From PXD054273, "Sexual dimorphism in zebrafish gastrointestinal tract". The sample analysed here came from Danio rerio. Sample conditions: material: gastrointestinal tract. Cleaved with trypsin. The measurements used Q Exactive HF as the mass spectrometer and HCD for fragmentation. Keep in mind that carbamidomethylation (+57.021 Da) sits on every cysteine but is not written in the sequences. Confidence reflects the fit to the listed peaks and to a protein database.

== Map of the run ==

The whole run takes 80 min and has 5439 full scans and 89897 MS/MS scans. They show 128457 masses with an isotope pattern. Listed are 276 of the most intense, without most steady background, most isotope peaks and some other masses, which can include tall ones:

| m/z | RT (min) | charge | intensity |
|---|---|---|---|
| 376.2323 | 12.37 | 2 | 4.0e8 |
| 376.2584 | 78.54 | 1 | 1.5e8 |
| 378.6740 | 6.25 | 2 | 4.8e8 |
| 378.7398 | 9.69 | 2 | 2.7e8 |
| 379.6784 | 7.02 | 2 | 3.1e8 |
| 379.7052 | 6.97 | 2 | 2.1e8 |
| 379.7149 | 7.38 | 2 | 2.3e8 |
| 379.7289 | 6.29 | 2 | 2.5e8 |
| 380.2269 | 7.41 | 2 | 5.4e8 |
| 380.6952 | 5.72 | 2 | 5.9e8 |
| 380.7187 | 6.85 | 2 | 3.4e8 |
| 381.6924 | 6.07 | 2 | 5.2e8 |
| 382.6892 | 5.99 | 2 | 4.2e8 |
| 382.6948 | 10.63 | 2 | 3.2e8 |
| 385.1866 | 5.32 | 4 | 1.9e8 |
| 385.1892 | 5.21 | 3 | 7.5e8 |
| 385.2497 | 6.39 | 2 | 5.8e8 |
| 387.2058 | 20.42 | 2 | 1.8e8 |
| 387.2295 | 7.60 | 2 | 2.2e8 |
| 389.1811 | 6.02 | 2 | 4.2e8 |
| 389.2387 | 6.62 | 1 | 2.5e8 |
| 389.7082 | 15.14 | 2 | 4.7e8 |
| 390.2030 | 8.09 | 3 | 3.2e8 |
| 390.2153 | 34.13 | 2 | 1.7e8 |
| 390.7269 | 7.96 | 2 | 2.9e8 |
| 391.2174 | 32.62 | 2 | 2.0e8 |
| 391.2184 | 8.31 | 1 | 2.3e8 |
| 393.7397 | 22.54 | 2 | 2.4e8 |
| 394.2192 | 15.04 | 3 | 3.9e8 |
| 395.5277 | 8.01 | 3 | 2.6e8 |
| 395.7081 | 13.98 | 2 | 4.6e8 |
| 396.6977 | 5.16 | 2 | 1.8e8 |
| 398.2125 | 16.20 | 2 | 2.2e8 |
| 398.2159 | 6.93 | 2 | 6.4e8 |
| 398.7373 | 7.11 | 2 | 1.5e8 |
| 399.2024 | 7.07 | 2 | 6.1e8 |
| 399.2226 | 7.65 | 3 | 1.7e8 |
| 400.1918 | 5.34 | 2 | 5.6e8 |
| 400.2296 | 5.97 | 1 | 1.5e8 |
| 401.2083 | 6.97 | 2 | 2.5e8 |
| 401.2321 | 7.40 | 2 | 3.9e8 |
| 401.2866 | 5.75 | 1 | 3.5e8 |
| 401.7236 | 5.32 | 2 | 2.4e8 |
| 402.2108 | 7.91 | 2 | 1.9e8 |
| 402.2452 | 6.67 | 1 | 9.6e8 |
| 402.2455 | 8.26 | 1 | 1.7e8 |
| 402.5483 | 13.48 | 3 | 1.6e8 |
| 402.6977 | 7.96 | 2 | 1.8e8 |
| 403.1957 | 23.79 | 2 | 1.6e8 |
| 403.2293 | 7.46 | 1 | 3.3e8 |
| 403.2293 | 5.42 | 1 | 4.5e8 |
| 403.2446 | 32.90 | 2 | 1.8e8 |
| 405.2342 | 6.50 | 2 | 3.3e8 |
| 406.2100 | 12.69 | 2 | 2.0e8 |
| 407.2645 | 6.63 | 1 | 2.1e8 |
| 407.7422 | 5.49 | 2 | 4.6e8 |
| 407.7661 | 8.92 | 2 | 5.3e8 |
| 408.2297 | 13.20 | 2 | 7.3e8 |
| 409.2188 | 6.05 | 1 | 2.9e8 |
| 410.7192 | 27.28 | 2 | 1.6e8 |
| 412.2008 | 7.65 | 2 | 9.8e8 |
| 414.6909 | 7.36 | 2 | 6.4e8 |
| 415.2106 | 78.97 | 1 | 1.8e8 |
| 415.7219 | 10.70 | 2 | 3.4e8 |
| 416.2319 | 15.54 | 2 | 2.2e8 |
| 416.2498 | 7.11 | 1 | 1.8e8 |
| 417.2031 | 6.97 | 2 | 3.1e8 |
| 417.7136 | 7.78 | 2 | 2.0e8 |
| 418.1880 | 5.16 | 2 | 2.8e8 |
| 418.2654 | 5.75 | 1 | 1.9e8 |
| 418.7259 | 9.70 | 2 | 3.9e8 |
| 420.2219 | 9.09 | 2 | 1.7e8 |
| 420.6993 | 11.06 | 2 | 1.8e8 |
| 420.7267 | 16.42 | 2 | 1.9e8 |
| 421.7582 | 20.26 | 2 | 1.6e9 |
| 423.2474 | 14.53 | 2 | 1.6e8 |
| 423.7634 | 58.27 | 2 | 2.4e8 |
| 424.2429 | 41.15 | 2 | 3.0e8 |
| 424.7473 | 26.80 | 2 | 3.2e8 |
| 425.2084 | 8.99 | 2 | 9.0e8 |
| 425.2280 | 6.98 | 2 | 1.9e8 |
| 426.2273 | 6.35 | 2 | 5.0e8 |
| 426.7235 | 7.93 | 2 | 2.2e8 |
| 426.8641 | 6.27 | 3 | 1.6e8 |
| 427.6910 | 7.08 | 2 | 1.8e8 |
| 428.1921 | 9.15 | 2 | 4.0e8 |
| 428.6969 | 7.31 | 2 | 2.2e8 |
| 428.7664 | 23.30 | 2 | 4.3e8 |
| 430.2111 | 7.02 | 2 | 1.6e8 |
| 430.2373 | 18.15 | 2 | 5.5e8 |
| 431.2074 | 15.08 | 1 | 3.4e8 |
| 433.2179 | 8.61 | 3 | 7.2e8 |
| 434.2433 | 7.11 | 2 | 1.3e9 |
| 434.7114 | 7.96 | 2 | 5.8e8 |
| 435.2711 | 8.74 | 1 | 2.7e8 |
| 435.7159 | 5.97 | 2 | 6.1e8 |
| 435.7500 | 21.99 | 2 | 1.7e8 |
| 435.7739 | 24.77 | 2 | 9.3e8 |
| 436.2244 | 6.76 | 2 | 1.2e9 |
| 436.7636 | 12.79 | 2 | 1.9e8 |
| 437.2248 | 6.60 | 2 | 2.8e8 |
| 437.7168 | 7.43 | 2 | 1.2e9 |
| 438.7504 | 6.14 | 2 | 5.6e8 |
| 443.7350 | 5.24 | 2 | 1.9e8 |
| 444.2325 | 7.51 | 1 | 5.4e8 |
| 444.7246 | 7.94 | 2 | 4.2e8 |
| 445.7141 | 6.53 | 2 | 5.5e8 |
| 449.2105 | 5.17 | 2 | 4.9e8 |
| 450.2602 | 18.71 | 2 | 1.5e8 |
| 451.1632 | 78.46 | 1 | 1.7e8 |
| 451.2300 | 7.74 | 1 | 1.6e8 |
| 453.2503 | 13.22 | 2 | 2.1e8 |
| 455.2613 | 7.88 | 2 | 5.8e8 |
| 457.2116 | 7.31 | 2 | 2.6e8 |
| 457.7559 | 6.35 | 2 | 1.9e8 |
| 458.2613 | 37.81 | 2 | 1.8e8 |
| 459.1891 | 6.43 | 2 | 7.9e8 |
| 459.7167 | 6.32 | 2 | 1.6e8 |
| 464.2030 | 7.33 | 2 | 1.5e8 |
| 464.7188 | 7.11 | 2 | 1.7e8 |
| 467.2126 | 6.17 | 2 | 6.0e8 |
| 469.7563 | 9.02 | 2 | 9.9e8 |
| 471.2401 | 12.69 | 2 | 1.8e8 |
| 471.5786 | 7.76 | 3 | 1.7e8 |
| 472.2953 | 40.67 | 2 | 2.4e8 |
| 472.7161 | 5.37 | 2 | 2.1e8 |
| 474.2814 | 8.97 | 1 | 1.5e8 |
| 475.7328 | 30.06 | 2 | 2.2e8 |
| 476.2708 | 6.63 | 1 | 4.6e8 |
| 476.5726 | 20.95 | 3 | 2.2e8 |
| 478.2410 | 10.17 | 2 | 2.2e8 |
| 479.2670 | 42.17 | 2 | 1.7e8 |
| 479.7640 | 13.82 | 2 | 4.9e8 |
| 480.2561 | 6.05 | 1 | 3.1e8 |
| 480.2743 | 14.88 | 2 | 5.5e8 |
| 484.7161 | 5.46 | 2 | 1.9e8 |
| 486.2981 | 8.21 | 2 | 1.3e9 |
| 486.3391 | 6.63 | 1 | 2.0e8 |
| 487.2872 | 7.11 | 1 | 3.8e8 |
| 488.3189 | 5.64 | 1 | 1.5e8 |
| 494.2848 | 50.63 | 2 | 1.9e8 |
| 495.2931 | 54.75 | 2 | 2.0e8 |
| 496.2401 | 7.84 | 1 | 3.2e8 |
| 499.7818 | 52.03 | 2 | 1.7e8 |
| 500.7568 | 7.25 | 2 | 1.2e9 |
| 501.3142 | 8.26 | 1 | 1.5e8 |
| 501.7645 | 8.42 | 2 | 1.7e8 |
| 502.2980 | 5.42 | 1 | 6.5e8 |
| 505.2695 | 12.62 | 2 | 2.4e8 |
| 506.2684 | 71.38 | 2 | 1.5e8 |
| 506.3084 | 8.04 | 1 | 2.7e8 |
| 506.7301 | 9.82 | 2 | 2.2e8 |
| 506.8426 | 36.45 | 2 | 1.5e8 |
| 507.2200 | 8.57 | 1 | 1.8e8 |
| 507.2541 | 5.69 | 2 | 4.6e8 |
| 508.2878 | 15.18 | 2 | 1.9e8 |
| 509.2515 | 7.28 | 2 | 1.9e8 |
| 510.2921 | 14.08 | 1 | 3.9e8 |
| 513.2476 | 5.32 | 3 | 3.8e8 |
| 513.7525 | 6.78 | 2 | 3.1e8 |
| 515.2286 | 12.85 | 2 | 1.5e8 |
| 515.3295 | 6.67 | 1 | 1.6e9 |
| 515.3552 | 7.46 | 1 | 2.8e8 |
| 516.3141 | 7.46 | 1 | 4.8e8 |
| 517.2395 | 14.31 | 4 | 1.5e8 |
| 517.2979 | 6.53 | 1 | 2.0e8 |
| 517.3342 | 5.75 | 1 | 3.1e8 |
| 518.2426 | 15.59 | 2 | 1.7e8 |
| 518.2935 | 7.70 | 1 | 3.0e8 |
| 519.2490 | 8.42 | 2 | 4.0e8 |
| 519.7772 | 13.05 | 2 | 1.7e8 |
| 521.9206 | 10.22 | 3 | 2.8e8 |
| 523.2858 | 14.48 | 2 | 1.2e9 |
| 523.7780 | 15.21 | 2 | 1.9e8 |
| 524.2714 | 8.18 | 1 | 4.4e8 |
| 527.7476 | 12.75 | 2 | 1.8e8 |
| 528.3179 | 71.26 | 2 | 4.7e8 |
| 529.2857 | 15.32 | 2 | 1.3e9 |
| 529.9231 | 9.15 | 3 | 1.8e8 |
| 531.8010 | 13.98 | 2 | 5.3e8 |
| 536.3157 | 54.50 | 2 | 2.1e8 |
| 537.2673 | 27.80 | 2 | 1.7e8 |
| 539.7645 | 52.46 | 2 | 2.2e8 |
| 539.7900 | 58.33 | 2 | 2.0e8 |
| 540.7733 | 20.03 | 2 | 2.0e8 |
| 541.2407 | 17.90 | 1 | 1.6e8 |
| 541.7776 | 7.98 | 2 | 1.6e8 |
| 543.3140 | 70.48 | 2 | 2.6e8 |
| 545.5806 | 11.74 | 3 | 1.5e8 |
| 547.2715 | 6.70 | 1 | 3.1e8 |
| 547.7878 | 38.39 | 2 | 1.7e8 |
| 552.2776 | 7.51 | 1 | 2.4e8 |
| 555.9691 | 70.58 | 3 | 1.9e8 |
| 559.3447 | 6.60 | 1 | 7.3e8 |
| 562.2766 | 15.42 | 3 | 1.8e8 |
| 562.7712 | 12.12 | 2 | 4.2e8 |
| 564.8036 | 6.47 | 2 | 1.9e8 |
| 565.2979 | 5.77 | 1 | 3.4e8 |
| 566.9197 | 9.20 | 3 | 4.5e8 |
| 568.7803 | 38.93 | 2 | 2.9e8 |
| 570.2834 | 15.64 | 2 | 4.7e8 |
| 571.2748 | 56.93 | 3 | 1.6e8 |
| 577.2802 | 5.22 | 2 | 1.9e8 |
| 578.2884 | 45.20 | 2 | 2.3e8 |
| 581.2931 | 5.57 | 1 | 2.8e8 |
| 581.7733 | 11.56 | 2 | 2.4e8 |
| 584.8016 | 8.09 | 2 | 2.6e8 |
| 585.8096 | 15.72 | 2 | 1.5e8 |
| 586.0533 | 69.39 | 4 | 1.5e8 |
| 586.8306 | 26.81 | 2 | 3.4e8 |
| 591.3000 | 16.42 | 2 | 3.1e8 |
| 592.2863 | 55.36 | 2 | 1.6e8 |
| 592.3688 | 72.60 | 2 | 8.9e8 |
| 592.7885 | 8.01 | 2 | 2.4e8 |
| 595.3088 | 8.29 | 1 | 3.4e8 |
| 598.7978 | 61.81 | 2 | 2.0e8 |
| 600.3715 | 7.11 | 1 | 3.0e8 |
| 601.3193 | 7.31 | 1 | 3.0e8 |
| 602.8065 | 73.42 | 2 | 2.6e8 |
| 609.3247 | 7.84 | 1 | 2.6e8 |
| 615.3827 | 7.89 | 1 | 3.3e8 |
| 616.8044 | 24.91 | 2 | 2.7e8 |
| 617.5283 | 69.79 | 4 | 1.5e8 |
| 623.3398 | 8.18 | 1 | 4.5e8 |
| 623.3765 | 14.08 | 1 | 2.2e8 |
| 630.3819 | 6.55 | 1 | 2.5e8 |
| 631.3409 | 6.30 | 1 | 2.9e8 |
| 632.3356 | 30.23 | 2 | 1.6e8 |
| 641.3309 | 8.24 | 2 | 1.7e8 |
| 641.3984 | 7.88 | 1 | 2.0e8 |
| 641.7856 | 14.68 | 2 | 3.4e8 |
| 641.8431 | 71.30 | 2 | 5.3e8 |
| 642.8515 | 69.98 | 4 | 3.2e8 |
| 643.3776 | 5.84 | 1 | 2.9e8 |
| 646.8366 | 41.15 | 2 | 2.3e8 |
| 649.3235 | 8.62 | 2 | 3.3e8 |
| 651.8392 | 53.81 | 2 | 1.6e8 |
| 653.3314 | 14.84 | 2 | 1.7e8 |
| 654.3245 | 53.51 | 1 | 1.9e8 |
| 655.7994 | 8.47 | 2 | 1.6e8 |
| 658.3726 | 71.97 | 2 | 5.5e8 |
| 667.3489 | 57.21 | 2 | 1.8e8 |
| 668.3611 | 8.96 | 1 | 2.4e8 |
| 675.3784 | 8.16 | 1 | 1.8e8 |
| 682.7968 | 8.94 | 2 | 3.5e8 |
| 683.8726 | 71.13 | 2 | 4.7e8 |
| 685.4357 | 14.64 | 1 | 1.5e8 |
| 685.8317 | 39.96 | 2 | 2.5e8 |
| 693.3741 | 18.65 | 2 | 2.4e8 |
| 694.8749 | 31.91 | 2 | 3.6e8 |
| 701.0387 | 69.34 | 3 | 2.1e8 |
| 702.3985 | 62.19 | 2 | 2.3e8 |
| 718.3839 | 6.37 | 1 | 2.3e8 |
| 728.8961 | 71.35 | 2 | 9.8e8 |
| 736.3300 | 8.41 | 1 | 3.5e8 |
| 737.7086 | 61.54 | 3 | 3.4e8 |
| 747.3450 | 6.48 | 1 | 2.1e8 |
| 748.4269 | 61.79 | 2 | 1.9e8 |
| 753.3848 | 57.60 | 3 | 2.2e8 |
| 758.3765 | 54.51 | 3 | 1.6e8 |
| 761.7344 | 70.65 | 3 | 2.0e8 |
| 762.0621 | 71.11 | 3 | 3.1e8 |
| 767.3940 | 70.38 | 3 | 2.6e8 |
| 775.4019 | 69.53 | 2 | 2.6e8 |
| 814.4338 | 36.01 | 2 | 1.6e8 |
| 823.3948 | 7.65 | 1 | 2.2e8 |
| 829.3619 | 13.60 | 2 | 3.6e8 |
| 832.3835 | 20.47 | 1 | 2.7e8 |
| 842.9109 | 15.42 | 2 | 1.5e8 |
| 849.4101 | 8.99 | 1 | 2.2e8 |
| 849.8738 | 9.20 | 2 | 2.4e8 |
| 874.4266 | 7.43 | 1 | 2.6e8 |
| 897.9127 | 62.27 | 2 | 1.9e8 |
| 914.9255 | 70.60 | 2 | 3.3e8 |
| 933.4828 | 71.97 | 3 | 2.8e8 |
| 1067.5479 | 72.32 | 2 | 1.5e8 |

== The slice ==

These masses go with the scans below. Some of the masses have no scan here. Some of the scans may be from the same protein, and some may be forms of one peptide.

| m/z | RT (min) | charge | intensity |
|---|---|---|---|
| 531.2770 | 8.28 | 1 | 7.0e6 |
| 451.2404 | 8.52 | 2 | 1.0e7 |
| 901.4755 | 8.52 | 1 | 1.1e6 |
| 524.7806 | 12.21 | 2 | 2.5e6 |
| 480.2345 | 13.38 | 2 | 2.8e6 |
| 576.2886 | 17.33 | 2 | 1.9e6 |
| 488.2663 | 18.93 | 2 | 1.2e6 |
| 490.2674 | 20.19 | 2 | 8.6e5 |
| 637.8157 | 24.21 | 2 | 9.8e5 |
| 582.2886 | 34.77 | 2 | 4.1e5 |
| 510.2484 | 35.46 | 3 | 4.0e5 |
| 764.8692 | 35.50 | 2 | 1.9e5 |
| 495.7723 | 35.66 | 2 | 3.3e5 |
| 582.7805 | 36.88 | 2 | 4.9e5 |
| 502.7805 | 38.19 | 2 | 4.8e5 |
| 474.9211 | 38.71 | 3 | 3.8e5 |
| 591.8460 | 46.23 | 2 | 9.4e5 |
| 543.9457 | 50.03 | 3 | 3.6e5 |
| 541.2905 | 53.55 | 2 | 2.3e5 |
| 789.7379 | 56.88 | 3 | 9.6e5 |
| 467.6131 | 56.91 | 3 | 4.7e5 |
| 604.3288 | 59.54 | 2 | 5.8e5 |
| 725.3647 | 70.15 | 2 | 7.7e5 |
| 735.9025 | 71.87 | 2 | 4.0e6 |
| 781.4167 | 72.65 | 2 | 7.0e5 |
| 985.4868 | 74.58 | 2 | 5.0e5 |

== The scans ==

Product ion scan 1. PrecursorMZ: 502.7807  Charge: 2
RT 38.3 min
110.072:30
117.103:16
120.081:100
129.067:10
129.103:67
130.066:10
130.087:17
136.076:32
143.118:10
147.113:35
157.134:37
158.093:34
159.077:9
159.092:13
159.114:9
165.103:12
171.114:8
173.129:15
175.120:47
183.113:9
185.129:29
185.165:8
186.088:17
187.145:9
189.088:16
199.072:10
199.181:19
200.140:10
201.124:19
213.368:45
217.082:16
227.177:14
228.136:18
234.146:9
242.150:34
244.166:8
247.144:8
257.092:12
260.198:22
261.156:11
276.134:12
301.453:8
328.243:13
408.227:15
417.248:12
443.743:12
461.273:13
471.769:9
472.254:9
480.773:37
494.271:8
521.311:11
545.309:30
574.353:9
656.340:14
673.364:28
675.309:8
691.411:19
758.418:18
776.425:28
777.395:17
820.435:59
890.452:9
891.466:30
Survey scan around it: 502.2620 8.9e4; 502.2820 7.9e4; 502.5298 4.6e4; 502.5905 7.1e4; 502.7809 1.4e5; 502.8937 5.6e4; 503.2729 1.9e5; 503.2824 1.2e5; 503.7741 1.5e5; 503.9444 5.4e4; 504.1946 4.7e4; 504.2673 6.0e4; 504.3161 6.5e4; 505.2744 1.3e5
Best candidate: LAFQQLER (fairly confident, 95%)
Ions assigned:
- imm. F, 120.081
- y_6, 820.435
- y_1, 175.120
- a_2, 157.134
- y_1-NH3, 158.093
- y_4, 545.309
- y_7, 891.466
- b_2, 185.129
- y_5, 673.364
- y_5-NH3, 656.340
- y_3, 417.248
- p-NH3²⁺, 494.271

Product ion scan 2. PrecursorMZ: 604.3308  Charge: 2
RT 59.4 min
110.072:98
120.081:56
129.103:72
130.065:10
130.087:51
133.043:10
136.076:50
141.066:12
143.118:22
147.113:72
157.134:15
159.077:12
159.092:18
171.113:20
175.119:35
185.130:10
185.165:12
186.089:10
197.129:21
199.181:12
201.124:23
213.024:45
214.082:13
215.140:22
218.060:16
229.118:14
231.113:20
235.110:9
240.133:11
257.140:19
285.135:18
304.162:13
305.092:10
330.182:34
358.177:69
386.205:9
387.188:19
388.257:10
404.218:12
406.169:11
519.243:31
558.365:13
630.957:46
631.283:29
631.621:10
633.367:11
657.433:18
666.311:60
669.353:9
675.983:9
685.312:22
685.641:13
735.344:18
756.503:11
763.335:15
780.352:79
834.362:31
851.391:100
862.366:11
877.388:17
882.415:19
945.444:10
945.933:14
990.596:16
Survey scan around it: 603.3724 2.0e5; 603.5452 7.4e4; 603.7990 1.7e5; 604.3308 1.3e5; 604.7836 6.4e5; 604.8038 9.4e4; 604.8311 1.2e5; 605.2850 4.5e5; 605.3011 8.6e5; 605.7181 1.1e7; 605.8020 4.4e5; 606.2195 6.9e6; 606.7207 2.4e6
Best candidate: GCSFVVGLIQK (confident, 99%)
Ions assigned:
- y_1, 147.113
- y_1-H2O, 129.103
- imm. F, 120.081
- y_1-NH3, 130.087
- y_6, 657.433
- y_9, 990.596
- b_2, 218.060
- y_5, 558.365
- y_7, 756.503
- y_3, 388.257
- imm. C(cam), 133.043
- b_3, 305.092

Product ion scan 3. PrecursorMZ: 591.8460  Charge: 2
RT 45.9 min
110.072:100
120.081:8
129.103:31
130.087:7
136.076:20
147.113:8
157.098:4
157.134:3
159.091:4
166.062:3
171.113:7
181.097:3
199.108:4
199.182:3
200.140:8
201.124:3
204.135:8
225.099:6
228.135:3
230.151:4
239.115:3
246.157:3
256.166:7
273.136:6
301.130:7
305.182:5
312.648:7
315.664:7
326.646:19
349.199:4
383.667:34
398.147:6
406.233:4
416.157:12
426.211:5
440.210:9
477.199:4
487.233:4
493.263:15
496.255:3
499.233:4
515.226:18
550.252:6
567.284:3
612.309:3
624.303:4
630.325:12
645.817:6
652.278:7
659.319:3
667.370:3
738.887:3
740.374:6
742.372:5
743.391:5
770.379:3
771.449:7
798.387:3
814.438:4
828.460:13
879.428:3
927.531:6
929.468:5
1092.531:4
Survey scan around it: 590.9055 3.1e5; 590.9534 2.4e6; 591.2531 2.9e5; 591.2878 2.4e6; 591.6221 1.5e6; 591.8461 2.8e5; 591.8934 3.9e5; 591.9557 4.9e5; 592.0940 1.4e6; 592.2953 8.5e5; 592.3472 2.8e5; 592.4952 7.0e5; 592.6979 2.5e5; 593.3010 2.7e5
Best candidate: GVVVGPILSDAR (fairly confident, 90%)
Ions assigned:
- a_2, 129.103
- y_8, 828.460
- b_3, 256.166
- y_9, 927.531
- b_2, 157.098
- y_2, 246.157
Likely co-fragmented peptide: HYDVHNLYGLSHTKPTYDALHSTTGK [z=5] - y_1 147.113, y_2 204.135, b_2 301.130, y_3 305.182, y_4 406.233, b_3 416.157, y_5 493.263, b_4 515.226, y_6 630.325, y_9 929.468, y_10 1092.531

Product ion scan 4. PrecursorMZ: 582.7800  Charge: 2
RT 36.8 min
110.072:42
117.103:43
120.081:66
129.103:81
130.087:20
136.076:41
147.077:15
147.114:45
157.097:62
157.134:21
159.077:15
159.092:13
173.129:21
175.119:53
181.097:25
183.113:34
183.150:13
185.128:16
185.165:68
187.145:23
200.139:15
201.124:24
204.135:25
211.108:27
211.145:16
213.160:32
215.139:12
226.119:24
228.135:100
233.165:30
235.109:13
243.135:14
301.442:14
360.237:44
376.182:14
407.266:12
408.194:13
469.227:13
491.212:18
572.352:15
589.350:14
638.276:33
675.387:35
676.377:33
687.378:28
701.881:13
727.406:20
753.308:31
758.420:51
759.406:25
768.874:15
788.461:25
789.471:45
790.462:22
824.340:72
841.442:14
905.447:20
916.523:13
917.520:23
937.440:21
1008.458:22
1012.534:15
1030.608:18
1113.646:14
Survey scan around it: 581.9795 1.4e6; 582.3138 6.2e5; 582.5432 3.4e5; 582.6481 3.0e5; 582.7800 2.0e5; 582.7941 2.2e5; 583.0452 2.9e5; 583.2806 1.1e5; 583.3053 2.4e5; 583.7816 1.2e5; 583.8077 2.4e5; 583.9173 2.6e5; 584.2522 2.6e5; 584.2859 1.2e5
Best candidate: GVALADFN(+0.98)GDGK (confident, 99%)
Ions assigned:
- b_3, 228.135
- a_2, 129.103
- y_8, 824.340
- imm. F, 120.081
- b_2, 157.097
- y_1, 147.114
- y_6, 638.276
- y_7, 753.308
- y_2, 204.135
- y_10, 1008.458
- y_9, 937.440
- y_1-NH3, 130.087
- y_5, 491.212
- a_3, 200.139
- y_4, 376.182

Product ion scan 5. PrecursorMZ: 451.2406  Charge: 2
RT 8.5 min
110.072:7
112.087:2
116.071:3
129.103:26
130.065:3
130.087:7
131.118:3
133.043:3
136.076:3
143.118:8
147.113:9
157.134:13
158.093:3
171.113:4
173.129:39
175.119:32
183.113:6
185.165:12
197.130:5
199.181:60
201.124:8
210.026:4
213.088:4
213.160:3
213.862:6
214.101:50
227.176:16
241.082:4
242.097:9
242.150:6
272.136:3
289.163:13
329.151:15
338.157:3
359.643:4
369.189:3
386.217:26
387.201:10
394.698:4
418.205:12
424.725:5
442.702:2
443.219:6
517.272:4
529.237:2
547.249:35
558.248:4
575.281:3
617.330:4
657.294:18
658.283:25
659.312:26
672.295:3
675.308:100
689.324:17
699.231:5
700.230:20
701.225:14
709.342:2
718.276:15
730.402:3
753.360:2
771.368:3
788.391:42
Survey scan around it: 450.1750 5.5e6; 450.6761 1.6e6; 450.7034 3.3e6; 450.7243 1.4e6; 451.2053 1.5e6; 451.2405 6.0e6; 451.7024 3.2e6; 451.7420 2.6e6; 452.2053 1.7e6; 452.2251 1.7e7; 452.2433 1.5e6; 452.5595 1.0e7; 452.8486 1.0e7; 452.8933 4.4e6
Best candidate: ILQEENR (confident, 99%)
Ions assigned:
- y_5, 675.308
- a_2, 199.181
- y_6, 788.391
- y_4, 547.249
- y_1, 175.119
- y_5-NH3, 658.283
- y_5-H2O, 657.294
- b_2, 227.176
- y_5-H2O²⁺, 329.151
- y_2, 289.163
- y_3, 418.205
- int LQ, 242.150
- y_6²⁺, 394.698
- y_1-NH3, 158.093
- y_6-NH3, 771.368
- y_5²⁺, 338.157
- y_2-NH3, 272.136
- y_4-H2O, 529.237
- imm. R-NH3, 112.087

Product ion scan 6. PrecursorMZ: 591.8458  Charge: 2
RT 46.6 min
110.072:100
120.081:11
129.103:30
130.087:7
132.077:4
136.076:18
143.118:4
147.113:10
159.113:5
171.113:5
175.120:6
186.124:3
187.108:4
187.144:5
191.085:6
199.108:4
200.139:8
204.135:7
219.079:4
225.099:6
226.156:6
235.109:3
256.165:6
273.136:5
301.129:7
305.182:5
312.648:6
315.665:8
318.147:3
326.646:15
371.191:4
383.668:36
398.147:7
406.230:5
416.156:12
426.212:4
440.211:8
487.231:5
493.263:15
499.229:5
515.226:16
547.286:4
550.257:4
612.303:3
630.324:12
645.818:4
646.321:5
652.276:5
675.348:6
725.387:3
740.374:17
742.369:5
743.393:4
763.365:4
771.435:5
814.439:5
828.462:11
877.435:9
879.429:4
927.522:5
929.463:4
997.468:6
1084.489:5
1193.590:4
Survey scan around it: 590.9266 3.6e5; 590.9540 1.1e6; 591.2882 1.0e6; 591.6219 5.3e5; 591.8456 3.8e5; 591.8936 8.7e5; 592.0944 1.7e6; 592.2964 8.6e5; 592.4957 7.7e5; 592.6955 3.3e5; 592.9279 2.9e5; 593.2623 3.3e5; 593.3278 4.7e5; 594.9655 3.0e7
The same precursor as scan 3. The peaks in common include that scan's b_3, y_8 and y_9.
Best candidate: GVVVGPILSDAR (fairly confident, 90%)
Ions assigned:
- a_2, 129.103
- y_8, 828.462
- y_1, 175.120
- b_3, 256.165
- y_7, 771.435
- y_9, 927.522
Likely co-fragmented peptide: HYDVHNLYGLSHTKPTYDALHSTTGK [z=5] - y_1 147.113, y_2 204.135, b_2 301.129, y_3 305.182, y_4 406.230, b_3 416.156, y_5 493.263, b_4 515.226, y_6 630.324, y_8 814.439, y_9 929.463

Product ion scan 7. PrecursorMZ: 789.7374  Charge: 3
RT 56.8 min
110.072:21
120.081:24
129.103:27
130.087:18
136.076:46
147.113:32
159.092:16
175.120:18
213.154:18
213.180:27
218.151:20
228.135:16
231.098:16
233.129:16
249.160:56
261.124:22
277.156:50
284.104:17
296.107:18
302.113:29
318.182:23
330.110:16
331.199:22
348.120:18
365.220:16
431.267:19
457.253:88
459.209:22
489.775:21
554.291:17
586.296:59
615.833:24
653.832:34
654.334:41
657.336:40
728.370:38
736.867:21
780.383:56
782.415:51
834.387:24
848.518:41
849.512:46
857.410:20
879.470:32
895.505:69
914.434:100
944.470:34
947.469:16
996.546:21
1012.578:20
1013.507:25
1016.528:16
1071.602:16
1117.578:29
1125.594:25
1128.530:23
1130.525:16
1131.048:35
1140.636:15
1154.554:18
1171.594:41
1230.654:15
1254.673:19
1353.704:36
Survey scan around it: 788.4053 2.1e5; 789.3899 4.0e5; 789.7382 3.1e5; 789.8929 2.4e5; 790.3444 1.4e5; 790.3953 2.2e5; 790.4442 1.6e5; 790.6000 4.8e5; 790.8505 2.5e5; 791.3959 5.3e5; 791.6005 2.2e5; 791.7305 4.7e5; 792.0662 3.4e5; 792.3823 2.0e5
Best candidate: RLNSDPVITELDVGEAAEPQGR as its M+1 isotope (confident, 99%)
Ions assigned:
- y_9, 914.434
- y_4, 457.253
- b_8, 895.505
- b_5, 586.296
- b_7, 782.415
- y_6, 657.336
- y_7, 728.370
- b_12, 1353.704
- y_10, 1013.507
- b_10, 1125.594
- y_11, 1128.530
- int TELD, 459.209
- b_9, 996.546
- b_9-H2O²⁺, 489.775
- y_8, 857.410
- y_1, 175.120
- b_10-H2O²⁺, 554.291

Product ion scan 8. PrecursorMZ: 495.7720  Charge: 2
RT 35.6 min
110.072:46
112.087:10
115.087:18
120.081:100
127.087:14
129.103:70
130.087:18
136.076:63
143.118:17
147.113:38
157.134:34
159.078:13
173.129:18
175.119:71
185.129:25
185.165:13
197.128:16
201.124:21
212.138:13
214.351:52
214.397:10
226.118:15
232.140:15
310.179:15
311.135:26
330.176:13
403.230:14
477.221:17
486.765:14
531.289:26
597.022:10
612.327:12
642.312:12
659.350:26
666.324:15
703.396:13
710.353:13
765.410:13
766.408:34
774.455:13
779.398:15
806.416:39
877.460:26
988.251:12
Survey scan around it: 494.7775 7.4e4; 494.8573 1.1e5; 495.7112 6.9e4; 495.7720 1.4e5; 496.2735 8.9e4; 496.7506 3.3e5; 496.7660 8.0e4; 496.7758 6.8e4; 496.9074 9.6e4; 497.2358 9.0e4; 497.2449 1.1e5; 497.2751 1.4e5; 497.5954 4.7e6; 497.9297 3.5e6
Best candidate: LAFQQLDR (fairly confident, 95%)
Ions assigned:
- imm. F, 120.081
- y_1, 175.119
- y_6, 806.416
- a_2, 157.134
- y_5, 659.350
- y_7, 877.460
- y_4, 531.289
- b_2, 185.129
- y_3, 403.230
- p-H2O²⁺, 486.765
- y_5²⁺, 330.176
- imm. R-NH3, 112.087

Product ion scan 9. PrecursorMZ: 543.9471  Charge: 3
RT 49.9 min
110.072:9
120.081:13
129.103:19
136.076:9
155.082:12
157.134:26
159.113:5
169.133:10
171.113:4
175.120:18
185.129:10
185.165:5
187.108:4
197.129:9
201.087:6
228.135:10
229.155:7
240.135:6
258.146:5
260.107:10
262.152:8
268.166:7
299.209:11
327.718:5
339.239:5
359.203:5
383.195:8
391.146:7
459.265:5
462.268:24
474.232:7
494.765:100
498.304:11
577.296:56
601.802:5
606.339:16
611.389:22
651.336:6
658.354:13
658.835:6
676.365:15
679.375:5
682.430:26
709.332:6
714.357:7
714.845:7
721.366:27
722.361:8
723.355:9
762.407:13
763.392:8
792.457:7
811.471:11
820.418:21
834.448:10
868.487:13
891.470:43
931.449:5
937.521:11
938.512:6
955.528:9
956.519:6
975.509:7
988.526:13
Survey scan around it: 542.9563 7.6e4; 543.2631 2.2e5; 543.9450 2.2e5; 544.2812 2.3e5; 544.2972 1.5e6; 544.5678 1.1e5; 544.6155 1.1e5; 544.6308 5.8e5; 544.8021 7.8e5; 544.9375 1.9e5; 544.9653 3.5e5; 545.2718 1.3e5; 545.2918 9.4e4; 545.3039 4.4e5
Best candidate: ALESENGHLDLYLR (fairly confident, 90%)
Ions assigned:
- a_2, 157.134
- y_1, 175.120
- b_2, 185.129
- imm. Y, 136.076
- imm. H, 110.072
- y_12²⁺, 723.355
- b_4-H2O, 383.195
- y_12-NH3²⁺, 714.845
- y_6, 792.457
- y_12-H2O²⁺, 714.357
- y_11²⁺, 658.835
- y_5, 679.375
Likely co-fragmented peptide: IRDLLAEGSVDSLSR [z=3] - y_2 262.152, y_4 462.268, b_4 498.304, y_5 577.296, b_5 611.389, y_6 676.365, b_6 682.430, y_7 763.392, b_7 811.471, y_8 820.418, b_8 868.487, b_9 955.528

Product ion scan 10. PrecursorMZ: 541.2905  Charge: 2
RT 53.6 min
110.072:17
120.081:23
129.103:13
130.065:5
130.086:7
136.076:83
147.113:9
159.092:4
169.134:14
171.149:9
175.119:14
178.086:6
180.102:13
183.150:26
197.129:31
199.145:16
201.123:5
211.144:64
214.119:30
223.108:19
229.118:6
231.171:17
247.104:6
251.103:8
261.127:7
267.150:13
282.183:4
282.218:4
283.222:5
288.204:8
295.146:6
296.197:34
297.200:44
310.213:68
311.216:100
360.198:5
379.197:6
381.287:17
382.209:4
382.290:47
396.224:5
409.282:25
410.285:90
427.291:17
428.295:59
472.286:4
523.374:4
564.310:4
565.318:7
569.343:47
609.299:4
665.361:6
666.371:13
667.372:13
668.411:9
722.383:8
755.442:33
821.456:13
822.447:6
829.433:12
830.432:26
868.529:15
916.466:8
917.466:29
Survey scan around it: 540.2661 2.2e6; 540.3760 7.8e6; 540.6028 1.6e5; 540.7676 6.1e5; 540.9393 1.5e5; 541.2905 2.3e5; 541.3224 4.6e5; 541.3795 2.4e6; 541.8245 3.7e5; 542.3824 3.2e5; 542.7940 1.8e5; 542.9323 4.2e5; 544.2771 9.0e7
Best candidate: LM(+15.99)VLDATFR (fairly confident, 90%)
Ions assigned:
- b_3-CH4SO, 296.197
- b_2-CH4SO, 197.129
- b_4-CH4SO, 409.282
- imm. F, 120.081
- y_1, 175.119
- y_7, 821.456
- y_6, 722.383
- b_2, 261.127
- b_3, 360.198
- y_5, 609.299
Likely co-fragmented peptide: VNISVPSLPR [z=2] - b_2 214.119, y_4 472.286, y_5 569.343, y_6 668.411, y_7 755.442, y_8 868.529

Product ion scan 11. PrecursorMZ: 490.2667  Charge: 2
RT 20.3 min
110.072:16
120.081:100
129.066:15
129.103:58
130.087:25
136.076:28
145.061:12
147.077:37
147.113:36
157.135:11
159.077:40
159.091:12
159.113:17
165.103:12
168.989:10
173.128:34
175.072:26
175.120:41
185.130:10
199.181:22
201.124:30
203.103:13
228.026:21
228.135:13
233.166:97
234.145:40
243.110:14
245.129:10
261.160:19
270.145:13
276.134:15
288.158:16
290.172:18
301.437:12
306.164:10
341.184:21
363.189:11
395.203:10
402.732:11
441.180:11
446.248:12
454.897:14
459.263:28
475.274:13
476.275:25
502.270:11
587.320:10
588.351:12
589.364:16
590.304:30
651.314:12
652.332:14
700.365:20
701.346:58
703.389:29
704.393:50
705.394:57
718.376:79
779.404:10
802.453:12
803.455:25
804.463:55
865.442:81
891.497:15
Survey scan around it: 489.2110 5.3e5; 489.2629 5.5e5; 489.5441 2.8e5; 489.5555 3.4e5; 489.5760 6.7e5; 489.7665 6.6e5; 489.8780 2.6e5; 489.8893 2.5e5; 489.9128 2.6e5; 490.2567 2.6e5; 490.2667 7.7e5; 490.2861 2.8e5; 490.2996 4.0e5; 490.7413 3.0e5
Best candidate: IFQNLESK as its M+1 isotope (confident, 99%)
Ions assigned:
- imm. F, 120.081
- a_2, 233.166
- y_7, 865.442
- y_6, 718.376
- y_6-NH3, 701.346
- y_1-H2O, 129.103
- y_2, 234.145
- y_1, 147.113
- y_1-NH3, 130.087
- y_4, 476.275
- y_6-H2O, 700.365
- b_2, 261.160
- y_3, 363.189

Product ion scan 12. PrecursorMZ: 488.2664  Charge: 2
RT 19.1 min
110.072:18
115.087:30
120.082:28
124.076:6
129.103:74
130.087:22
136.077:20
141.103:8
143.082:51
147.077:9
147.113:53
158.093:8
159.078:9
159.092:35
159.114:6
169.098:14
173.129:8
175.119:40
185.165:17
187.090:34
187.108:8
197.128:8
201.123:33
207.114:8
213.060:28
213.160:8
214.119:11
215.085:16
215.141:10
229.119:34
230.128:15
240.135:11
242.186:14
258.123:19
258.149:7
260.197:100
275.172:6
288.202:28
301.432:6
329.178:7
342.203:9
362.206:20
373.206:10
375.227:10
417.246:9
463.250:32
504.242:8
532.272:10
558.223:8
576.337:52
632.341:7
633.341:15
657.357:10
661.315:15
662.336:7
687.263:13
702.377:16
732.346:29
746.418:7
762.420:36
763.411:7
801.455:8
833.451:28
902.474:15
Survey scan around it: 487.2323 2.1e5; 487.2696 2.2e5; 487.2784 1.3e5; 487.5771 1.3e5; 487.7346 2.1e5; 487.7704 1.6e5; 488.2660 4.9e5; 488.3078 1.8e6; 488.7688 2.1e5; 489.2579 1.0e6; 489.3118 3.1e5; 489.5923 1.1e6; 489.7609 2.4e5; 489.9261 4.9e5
Best candidate: AAAWITSQK (confident, 99%)
Ions assigned:
- y_1-H2O, 129.103
- y_1, 147.113
- y_5, 576.337
- b_2, 143.082
- y_6, 762.420
- imm. W, 159.092
- y_4, 463.250
- a_2, 115.087
- y_7, 833.451
- y_1-NH3, 130.087
- y_3, 362.206
- b_3, 214.119
- y_2-NH3, 258.149
- y_2, 275.172

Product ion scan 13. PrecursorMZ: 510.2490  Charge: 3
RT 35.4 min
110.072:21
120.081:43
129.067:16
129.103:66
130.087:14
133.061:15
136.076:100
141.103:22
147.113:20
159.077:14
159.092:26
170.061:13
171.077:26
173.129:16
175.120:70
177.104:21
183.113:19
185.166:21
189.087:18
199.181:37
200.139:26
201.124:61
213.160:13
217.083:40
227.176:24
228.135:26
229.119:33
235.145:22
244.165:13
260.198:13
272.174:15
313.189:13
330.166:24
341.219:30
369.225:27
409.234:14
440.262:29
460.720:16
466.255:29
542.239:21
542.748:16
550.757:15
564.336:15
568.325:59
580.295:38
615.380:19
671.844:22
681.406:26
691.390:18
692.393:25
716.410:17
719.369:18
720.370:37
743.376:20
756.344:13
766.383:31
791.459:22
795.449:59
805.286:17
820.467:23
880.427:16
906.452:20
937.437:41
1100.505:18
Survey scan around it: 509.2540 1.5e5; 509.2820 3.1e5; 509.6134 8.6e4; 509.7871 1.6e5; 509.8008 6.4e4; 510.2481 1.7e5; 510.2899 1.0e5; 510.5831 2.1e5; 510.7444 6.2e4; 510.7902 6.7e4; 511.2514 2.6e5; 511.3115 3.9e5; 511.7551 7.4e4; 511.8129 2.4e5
Best candidate: TDIVYGNWNGPHR (confident, 99%)
Ions assigned:
- imm. Y, 136.076
- y_1, 175.120
- y_8, 937.437
- b_2, 217.083
- y_5, 580.295
- y_6, 766.383
- y_4, 466.255
- imm. W, 159.092
- b_3, 330.166
- y_9-NH3²⁺, 542.239
- imm. H, 110.072
- y_9, 1100.505
- a_2, 189.087
- y_7, 880.427
- y_9²⁺, 550.757
- y_3, 409.234

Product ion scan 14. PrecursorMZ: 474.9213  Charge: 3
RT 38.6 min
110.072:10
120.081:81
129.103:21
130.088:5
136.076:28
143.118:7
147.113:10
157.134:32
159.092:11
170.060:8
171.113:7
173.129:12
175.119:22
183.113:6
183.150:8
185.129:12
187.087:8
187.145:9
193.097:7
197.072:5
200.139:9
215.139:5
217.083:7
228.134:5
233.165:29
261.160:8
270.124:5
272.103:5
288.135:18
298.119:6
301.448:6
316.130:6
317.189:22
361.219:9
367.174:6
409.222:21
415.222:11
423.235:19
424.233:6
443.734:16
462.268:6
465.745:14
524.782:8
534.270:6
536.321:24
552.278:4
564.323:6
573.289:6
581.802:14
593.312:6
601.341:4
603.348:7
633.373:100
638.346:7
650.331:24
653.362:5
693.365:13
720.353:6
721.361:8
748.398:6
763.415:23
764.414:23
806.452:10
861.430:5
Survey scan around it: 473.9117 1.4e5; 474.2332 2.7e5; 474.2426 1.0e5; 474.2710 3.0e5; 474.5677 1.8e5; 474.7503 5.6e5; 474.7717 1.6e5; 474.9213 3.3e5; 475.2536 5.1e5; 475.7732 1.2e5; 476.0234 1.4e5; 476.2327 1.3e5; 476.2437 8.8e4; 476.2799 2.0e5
Best candidate: FLNNQLENFRK (confident, 98%)
Ions assigned:
- imm. F, 120.081
- a_2, 233.165
- y_1-H2O, 129.103
- y_9²⁺, 581.802
- y_5, 693.365
- y_1, 147.113
- y_6, 806.452
- b_2, 261.160
- y_8²⁺, 524.782
- y_10²⁺, 638.346
- y_4, 564.323
- y_9-NH3²⁺, 573.289
- y_1-NH3, 130.088

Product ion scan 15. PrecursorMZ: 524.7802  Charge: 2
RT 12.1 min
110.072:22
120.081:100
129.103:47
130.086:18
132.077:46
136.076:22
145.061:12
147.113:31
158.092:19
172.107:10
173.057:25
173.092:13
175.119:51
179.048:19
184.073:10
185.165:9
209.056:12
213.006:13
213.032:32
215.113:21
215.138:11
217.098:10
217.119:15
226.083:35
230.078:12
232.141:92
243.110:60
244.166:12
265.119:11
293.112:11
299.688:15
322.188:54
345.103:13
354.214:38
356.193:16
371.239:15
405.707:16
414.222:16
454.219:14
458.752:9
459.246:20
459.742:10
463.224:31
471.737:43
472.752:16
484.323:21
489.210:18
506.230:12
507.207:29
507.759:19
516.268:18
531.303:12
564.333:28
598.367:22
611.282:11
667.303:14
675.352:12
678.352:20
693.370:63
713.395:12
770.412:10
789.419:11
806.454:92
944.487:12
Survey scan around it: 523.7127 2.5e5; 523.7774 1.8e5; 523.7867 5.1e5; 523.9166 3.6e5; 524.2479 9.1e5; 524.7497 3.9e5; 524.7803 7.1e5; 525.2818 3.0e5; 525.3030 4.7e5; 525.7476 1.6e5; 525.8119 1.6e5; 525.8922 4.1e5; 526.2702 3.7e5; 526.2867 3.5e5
Against scan 14, the neutral mass is about 374.20 Da lighter. The peaks in common include scan 14's y_1, y_4, y_5 and y_6.
Best candidate: NQLENFRK (confident, 98%)
Ions assigned:
- imm. F, 120.081
- y_6, 806.454
- y_5, 693.370
- b_2, 243.110
- y_1-H2O, 129.103
- b_2-NH3, 226.083
- y_1, 147.113
- y_4, 564.333
- a_2, 215.113
- y_7-NH3²⁺, 459.246
- y_1-NH3, 130.086
- p-NH3²⁺, 516.268
- b_3, 356.193
- y_7-H2O²⁺, 458.752

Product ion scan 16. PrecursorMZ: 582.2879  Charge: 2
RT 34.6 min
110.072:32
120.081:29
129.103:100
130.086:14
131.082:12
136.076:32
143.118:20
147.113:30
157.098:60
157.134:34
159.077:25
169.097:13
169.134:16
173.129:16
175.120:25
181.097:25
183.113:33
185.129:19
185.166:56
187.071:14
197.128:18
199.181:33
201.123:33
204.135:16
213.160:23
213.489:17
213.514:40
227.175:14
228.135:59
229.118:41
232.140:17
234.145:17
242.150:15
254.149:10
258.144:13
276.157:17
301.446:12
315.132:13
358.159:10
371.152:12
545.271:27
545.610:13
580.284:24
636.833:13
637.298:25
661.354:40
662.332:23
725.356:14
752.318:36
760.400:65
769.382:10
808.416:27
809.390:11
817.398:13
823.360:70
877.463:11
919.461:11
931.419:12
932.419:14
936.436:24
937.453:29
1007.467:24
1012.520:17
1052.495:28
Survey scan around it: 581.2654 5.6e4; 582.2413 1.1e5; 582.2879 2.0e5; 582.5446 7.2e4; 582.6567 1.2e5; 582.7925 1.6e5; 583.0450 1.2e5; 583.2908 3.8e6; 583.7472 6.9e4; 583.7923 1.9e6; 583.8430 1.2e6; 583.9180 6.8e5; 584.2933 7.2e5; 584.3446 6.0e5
Relative to scan 4, the neutral mass is about 0.98 Da lighter. Recurring here: scan 4's b_2, b_3, y_1 and y_2. Moved by the same mass: scan 4's y_6 to 637.298, y_7 to 752.318, y_8 to 823.360, y_9 to 936.436.
Best candidate: GVALADFNGDGK (confident, 99%)
Ions assigned:
- a_2, 129.103
- y_8, 823.360
- b_2, 157.098
- b_3, 228.135
- y_7, 752.318
- y_1, 147.113
- imm. F, 120.081
- y_11-NH3²⁺, 545.271
- y_6, 637.298
- y_9, 936.436
- y_2, 204.135
- y_1-NH3, 130.086

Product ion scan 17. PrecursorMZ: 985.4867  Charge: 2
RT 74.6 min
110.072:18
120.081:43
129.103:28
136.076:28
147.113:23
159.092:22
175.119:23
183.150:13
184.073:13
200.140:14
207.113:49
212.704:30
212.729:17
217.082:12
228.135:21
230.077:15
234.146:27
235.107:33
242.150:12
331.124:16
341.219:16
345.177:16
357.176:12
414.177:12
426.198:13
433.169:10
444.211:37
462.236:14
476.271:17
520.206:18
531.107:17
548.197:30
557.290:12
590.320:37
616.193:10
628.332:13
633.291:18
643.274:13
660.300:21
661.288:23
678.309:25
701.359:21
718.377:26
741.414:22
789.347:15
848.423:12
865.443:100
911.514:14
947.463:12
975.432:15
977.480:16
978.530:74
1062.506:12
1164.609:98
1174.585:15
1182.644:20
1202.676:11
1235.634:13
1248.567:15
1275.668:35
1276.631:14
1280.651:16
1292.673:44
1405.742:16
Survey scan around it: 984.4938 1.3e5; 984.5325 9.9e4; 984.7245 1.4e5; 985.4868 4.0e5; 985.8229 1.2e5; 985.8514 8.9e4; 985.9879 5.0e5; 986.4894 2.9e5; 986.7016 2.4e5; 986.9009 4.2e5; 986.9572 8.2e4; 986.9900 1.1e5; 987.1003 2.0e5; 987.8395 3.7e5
Best candidate: SFTDNLQWIFQNLESK (confident, 99%)
Ions assigned:
- y_7, 865.443
- y_9, 1164.609
- y_8, 978.530
- a_2, 207.113
- y_10, 1292.673
- imm. F, 120.081
- y_5, 590.320
- int TDNL, 444.211
- b_2, 235.107
- b_5-NH3, 548.197
- y_1-H2O, 129.103
- y_2, 234.146
- y_6, 718.377
- b_6, 678.309
- b_6-NH3, 661.288
- y_1, 147.113
- imm. W, 159.092
- y_6-NH3, 701.359
- b_6-H2O, 660.300
- int NL, 228.135
- y_4, 476.271
- int TDN, 331.124
- y_11, 1405.742
- y_3-H2O, 345.177
- b_7-NH3, 789.347
- b_8-NH3, 975.432
- int DN, 230.077
- int NL-CO, 200.140
- y_7-NH3, 848.423
- int NLE, 357.176
- int LQ, 242.150
- int TD, 217.082
- b_4-H2O, 433.169

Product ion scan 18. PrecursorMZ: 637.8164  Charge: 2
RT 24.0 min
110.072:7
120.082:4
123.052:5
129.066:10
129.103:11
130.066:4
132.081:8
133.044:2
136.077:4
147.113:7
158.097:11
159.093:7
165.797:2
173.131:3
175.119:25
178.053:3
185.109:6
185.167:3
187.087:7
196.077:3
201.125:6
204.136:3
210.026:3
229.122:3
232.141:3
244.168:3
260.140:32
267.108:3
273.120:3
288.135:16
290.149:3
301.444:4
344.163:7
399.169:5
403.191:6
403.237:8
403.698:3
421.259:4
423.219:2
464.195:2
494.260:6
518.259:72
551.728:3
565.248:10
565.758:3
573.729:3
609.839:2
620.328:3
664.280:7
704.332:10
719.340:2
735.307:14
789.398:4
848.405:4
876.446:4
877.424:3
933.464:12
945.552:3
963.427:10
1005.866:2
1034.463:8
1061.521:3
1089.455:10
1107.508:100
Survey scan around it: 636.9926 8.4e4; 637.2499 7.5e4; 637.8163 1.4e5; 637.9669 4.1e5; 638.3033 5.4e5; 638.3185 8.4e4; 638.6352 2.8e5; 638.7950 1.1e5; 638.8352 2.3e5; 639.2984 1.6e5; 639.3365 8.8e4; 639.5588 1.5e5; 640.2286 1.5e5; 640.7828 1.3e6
Best candidate: VNQGSSNNWLR (fairly confident, 90%)
Ions assigned:
- y_1, 175.119
- y_8, 933.464
- y_1-NH3, 158.097
- imm. W, 159.093
- y_7, 876.446
- y_6, 789.398
- y_9, 1061.521

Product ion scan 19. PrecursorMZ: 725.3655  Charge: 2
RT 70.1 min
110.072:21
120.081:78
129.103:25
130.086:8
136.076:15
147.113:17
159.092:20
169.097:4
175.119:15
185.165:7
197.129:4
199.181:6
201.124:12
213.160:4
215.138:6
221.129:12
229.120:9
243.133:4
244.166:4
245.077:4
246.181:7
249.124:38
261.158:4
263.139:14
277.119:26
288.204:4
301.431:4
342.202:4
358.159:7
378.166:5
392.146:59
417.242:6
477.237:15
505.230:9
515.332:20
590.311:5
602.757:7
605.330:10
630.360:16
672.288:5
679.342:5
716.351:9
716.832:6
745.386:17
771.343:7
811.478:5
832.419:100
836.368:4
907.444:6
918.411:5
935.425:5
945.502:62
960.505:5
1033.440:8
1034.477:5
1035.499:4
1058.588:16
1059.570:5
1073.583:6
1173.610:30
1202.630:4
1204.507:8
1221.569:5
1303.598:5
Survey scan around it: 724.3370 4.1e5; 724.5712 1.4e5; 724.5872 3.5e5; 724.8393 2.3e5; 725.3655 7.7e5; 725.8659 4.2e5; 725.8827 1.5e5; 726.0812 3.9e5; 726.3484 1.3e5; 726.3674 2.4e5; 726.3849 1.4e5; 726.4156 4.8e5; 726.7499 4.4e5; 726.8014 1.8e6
Best candidate: FEDLLSDDINIR (confident, 99%)
Ions assigned:
- y_7, 832.419
- imm. F, 120.081
- y_8, 945.502
- b_3, 392.146
- a_2, 249.124
- y_10, 1173.610
- b_2, 277.119
- y_4, 515.332
- y_6, 745.386
- y_5, 630.360
- y_9, 1058.588
- y_1, 175.119
- a_4, 477.237
- int LS, 201.124
- int DL, 229.120
- b_4, 505.230
- int EDL, 358.159
- y_2, 288.204
- int DLL, 342.202
- int ED, 245.077

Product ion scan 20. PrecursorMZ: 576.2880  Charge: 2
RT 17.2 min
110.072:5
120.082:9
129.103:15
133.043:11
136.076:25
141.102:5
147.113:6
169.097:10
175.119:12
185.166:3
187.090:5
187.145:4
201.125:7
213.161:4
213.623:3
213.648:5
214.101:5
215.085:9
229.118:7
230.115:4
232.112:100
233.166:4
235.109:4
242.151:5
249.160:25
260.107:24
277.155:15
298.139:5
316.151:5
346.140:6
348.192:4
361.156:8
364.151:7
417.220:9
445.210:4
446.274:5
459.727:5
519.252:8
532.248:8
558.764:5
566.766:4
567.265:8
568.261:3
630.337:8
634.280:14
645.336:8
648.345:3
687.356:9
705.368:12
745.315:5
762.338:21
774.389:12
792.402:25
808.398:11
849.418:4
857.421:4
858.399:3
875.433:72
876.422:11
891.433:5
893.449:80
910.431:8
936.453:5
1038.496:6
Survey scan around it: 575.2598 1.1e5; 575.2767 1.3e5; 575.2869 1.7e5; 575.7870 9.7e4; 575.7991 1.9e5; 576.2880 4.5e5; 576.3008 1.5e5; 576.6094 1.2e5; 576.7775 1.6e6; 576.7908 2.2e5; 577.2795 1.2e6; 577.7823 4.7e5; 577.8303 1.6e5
Best candidate: LYLQDSQER (confident, 99%)
Ions assigned:
- y_7, 875.433
- a_2, 249.160
- imm. Y, 136.076
- y_6, 762.338
- b_2, 277.155
- y_5, 634.280
- y_1, 175.119
- y_4, 519.252
- y_8, 1038.496
- y_6-NH3, 745.315
- y_7-H2O, 857.421
- y_7-NH3, 858.399

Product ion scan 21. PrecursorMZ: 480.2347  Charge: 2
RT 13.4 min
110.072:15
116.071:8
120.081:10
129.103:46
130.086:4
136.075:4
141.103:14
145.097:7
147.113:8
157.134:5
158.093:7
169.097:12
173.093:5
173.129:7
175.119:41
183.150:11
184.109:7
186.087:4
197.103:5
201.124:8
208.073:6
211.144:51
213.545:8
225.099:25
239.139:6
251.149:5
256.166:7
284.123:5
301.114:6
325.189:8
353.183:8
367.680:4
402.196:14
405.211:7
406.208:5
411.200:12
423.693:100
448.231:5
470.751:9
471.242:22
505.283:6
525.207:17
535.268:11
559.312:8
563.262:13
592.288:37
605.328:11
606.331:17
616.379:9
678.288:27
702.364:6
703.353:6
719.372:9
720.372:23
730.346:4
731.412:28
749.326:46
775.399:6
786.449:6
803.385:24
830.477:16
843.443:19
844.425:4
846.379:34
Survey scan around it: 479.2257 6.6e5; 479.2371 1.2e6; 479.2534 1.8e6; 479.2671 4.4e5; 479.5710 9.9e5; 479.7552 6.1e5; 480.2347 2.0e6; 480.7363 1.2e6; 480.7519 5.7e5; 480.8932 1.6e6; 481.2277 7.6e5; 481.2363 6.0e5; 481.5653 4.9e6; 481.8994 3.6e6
Best candidate: IPADCIDR (confident, 99%)
Ions assigned:
- y_7²⁺, 423.693
- b_2, 211.144
- y_6, 749.326
- y_1, 175.119
- y_7, 846.379
- y_5, 678.288
- y_4, 563.262
- a_2, 183.150
- y_1-NH3, 158.093
- int PAD, 284.123

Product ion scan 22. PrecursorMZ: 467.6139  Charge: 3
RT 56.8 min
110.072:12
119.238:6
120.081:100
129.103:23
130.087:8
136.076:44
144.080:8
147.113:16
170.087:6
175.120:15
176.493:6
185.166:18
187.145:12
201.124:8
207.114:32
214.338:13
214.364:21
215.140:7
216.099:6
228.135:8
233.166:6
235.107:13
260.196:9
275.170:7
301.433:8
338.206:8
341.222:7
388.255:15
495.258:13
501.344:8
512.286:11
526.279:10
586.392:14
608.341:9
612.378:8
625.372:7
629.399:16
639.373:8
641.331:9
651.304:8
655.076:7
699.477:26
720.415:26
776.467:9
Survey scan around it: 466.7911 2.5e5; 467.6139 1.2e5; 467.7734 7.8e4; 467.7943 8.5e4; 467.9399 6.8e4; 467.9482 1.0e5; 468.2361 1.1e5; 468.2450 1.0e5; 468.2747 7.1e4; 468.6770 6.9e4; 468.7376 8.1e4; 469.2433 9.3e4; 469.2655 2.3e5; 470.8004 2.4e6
Best candidate: KAPTNLFQIIQK (confident, 99%)
Ions assigned:
- imm. F, 120.081
- y_1-H2O, 129.103
- y_1, 147.113
- y_5, 629.399
- y_3, 388.255
- b_5-NH3, 495.258
- b_5, 512.286
- y_6, 776.467
- b_6-NH3, 608.341
- y_5-NH3, 612.378
- y_4, 501.344
- y_1-NH3, 130.087
- y_2, 275.170
- b_6, 625.372

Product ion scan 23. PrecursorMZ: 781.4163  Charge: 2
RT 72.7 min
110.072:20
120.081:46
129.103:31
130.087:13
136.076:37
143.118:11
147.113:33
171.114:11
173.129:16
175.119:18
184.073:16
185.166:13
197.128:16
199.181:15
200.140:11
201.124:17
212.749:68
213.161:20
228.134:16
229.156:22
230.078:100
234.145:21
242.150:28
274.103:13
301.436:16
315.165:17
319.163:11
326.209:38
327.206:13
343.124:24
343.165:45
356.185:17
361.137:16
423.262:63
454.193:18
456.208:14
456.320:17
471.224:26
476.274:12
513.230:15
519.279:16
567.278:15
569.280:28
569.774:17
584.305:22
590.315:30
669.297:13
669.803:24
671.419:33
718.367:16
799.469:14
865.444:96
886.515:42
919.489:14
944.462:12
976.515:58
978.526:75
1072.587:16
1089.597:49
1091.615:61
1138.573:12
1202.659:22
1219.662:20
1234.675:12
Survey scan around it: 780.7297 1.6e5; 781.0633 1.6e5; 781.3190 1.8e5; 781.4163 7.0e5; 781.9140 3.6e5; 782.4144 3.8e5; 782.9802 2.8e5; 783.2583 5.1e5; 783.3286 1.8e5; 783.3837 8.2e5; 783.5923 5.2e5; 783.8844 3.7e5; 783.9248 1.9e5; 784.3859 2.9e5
Best candidate: DNLQLIFQNLESK (confident, 99%)
Ions assigned:
- b_2, 230.078
- y_7, 865.444
- y_8, 978.526
- y_9, 1091.615
- imm. F, 120.081
- b_3, 343.165
- y_1, 147.113
- y_1-H2O, 129.103
- y_5, 590.315
- int LQ, 242.150
- b_4, 471.224
- b_5, 584.305
- y_10-NH3, 1202.659
- y_2, 234.145
- y_10, 1219.662
- b_4-NH3, 454.193
- a_3, 315.165
- int NL, 228.134
- y_6, 718.367
- b_5-NH3, 567.278
- y_1-NH3, 130.087
- y_4, 476.274
- int NL-CO, 200.140

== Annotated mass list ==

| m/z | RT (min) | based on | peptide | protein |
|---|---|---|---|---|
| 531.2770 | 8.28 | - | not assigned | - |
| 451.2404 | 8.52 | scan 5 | ILQEENR | NACHT, LRR and PYD domains-containing protein 3-like isoform X1 (A0AB32TTL2) |
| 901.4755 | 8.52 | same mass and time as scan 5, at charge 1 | ILQEENR | NACHT, LRR and PYD domains-containing protein 3-like isoform X1 (A0AB32TTL2) |
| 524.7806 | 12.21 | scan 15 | NQLENFRK | NACHT, LRR and PYD domains-containing protein 3-like isoform X1 (A0AB32TTL2) |
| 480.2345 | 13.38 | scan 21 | IPADCIDR | NACHT, LRR and PYD domains-containing protein 3-like isoform X1 (A0AB32TTL2) |
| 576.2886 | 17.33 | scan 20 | LYLQDSQER | crtac1a |
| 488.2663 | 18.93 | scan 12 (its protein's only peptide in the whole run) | AAAWITSQK | von Willebrand factor A domain-containing protein 5A (A0A8M3ANV7) (rests on one peptide) |
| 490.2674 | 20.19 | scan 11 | IFQNLESK as its M+1 isotope | NACHT, LRR and PYD domains-containing protein 3-like isoform X1 (A0AB32TTL2) |
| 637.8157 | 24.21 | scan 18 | VNQGSSNNWLR | crtac1a |
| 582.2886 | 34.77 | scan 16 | GVALADFNGDGK | crtac1a |
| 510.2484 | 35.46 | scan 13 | TDIVYGNWNGPHR | crtac1a |
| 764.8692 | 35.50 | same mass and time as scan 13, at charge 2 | TDIVYGNWNGPHR | crtac1a |
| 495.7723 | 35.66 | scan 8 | LAFQQLDR | NACHT, LRR and PYD domains-containing protein 3-like isoform X1 (A0AB32TTL2) |
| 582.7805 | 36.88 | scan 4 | GVALADFN(+0.98)GDGK | crtac1a |
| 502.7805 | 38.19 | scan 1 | LAFQQLER | a variant or close relative of NACHT, LRR and PYD domains-containing protein 3-like isoform X1 (A0AB32TTL2) |
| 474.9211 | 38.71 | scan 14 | FLNNQLENFRK | a variant or close relative of NACHT, LRR and PYD domains-containing protein 3-like isoform X1 (A0AB32TTL2) |
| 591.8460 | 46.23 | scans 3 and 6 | GVVVGPILSDAR | crtac1a |
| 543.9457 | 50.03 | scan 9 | ALESENGHLDLYLR | NACHT, LRR and PYD domains-containing protein 3-like isoform X1 (A0AB32TTL2) |
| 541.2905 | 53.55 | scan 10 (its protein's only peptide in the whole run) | LM(+15.99)VLDATFR | nceh1a (rests on one peptide) |
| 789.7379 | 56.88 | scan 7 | RLNSDPVITELDVGEAAEPQGR as its M+1 isotope | crtac1a |
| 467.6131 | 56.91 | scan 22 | KAPTNLFQIIQK | capn2b |
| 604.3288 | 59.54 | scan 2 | GCSFVVGLIQK | capn2b |
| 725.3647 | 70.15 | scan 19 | FEDLLSDDINIR | crtac1a |
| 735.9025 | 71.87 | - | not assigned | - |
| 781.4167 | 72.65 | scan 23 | DNLQLIFQNLESK | a variant or close relative of NACHT, LRR and PYD domains-containing protein 3-like isoform X1 (A0AB32TTL2) |
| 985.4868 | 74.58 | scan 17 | SFTDNLQWIFQNLESK | NACHT, LRR and PYD domains-containing protein 3-like isoform X1 (A0AB32TTL2) |

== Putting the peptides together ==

- Scans 1, 5, 8, 9, 11, 14, 15, 17, 21 and 23: 10 peptides of NACHT, LRR and PYD domains-containing protein 3-like isoform X1 (LOC137491375, A0AB32TTL2) or of its close relatives.
- Scans 2 and 22: 2 peptides of calpain-2 (capn2b, Q504F5). These scans cover residues 219-230 and 400-410 of its 696 residues.
- Scans 3, 4, 6, 7, 13, 16, 18, 19 and 20: 7 peptides of Cartilage acidic protein 1a isoform X1 (crtac1a, A0A8M9Q5Y3). These scans cover residues 145-156, 230-241, 282-315, 367-388 and 422-432 of its 591 residues.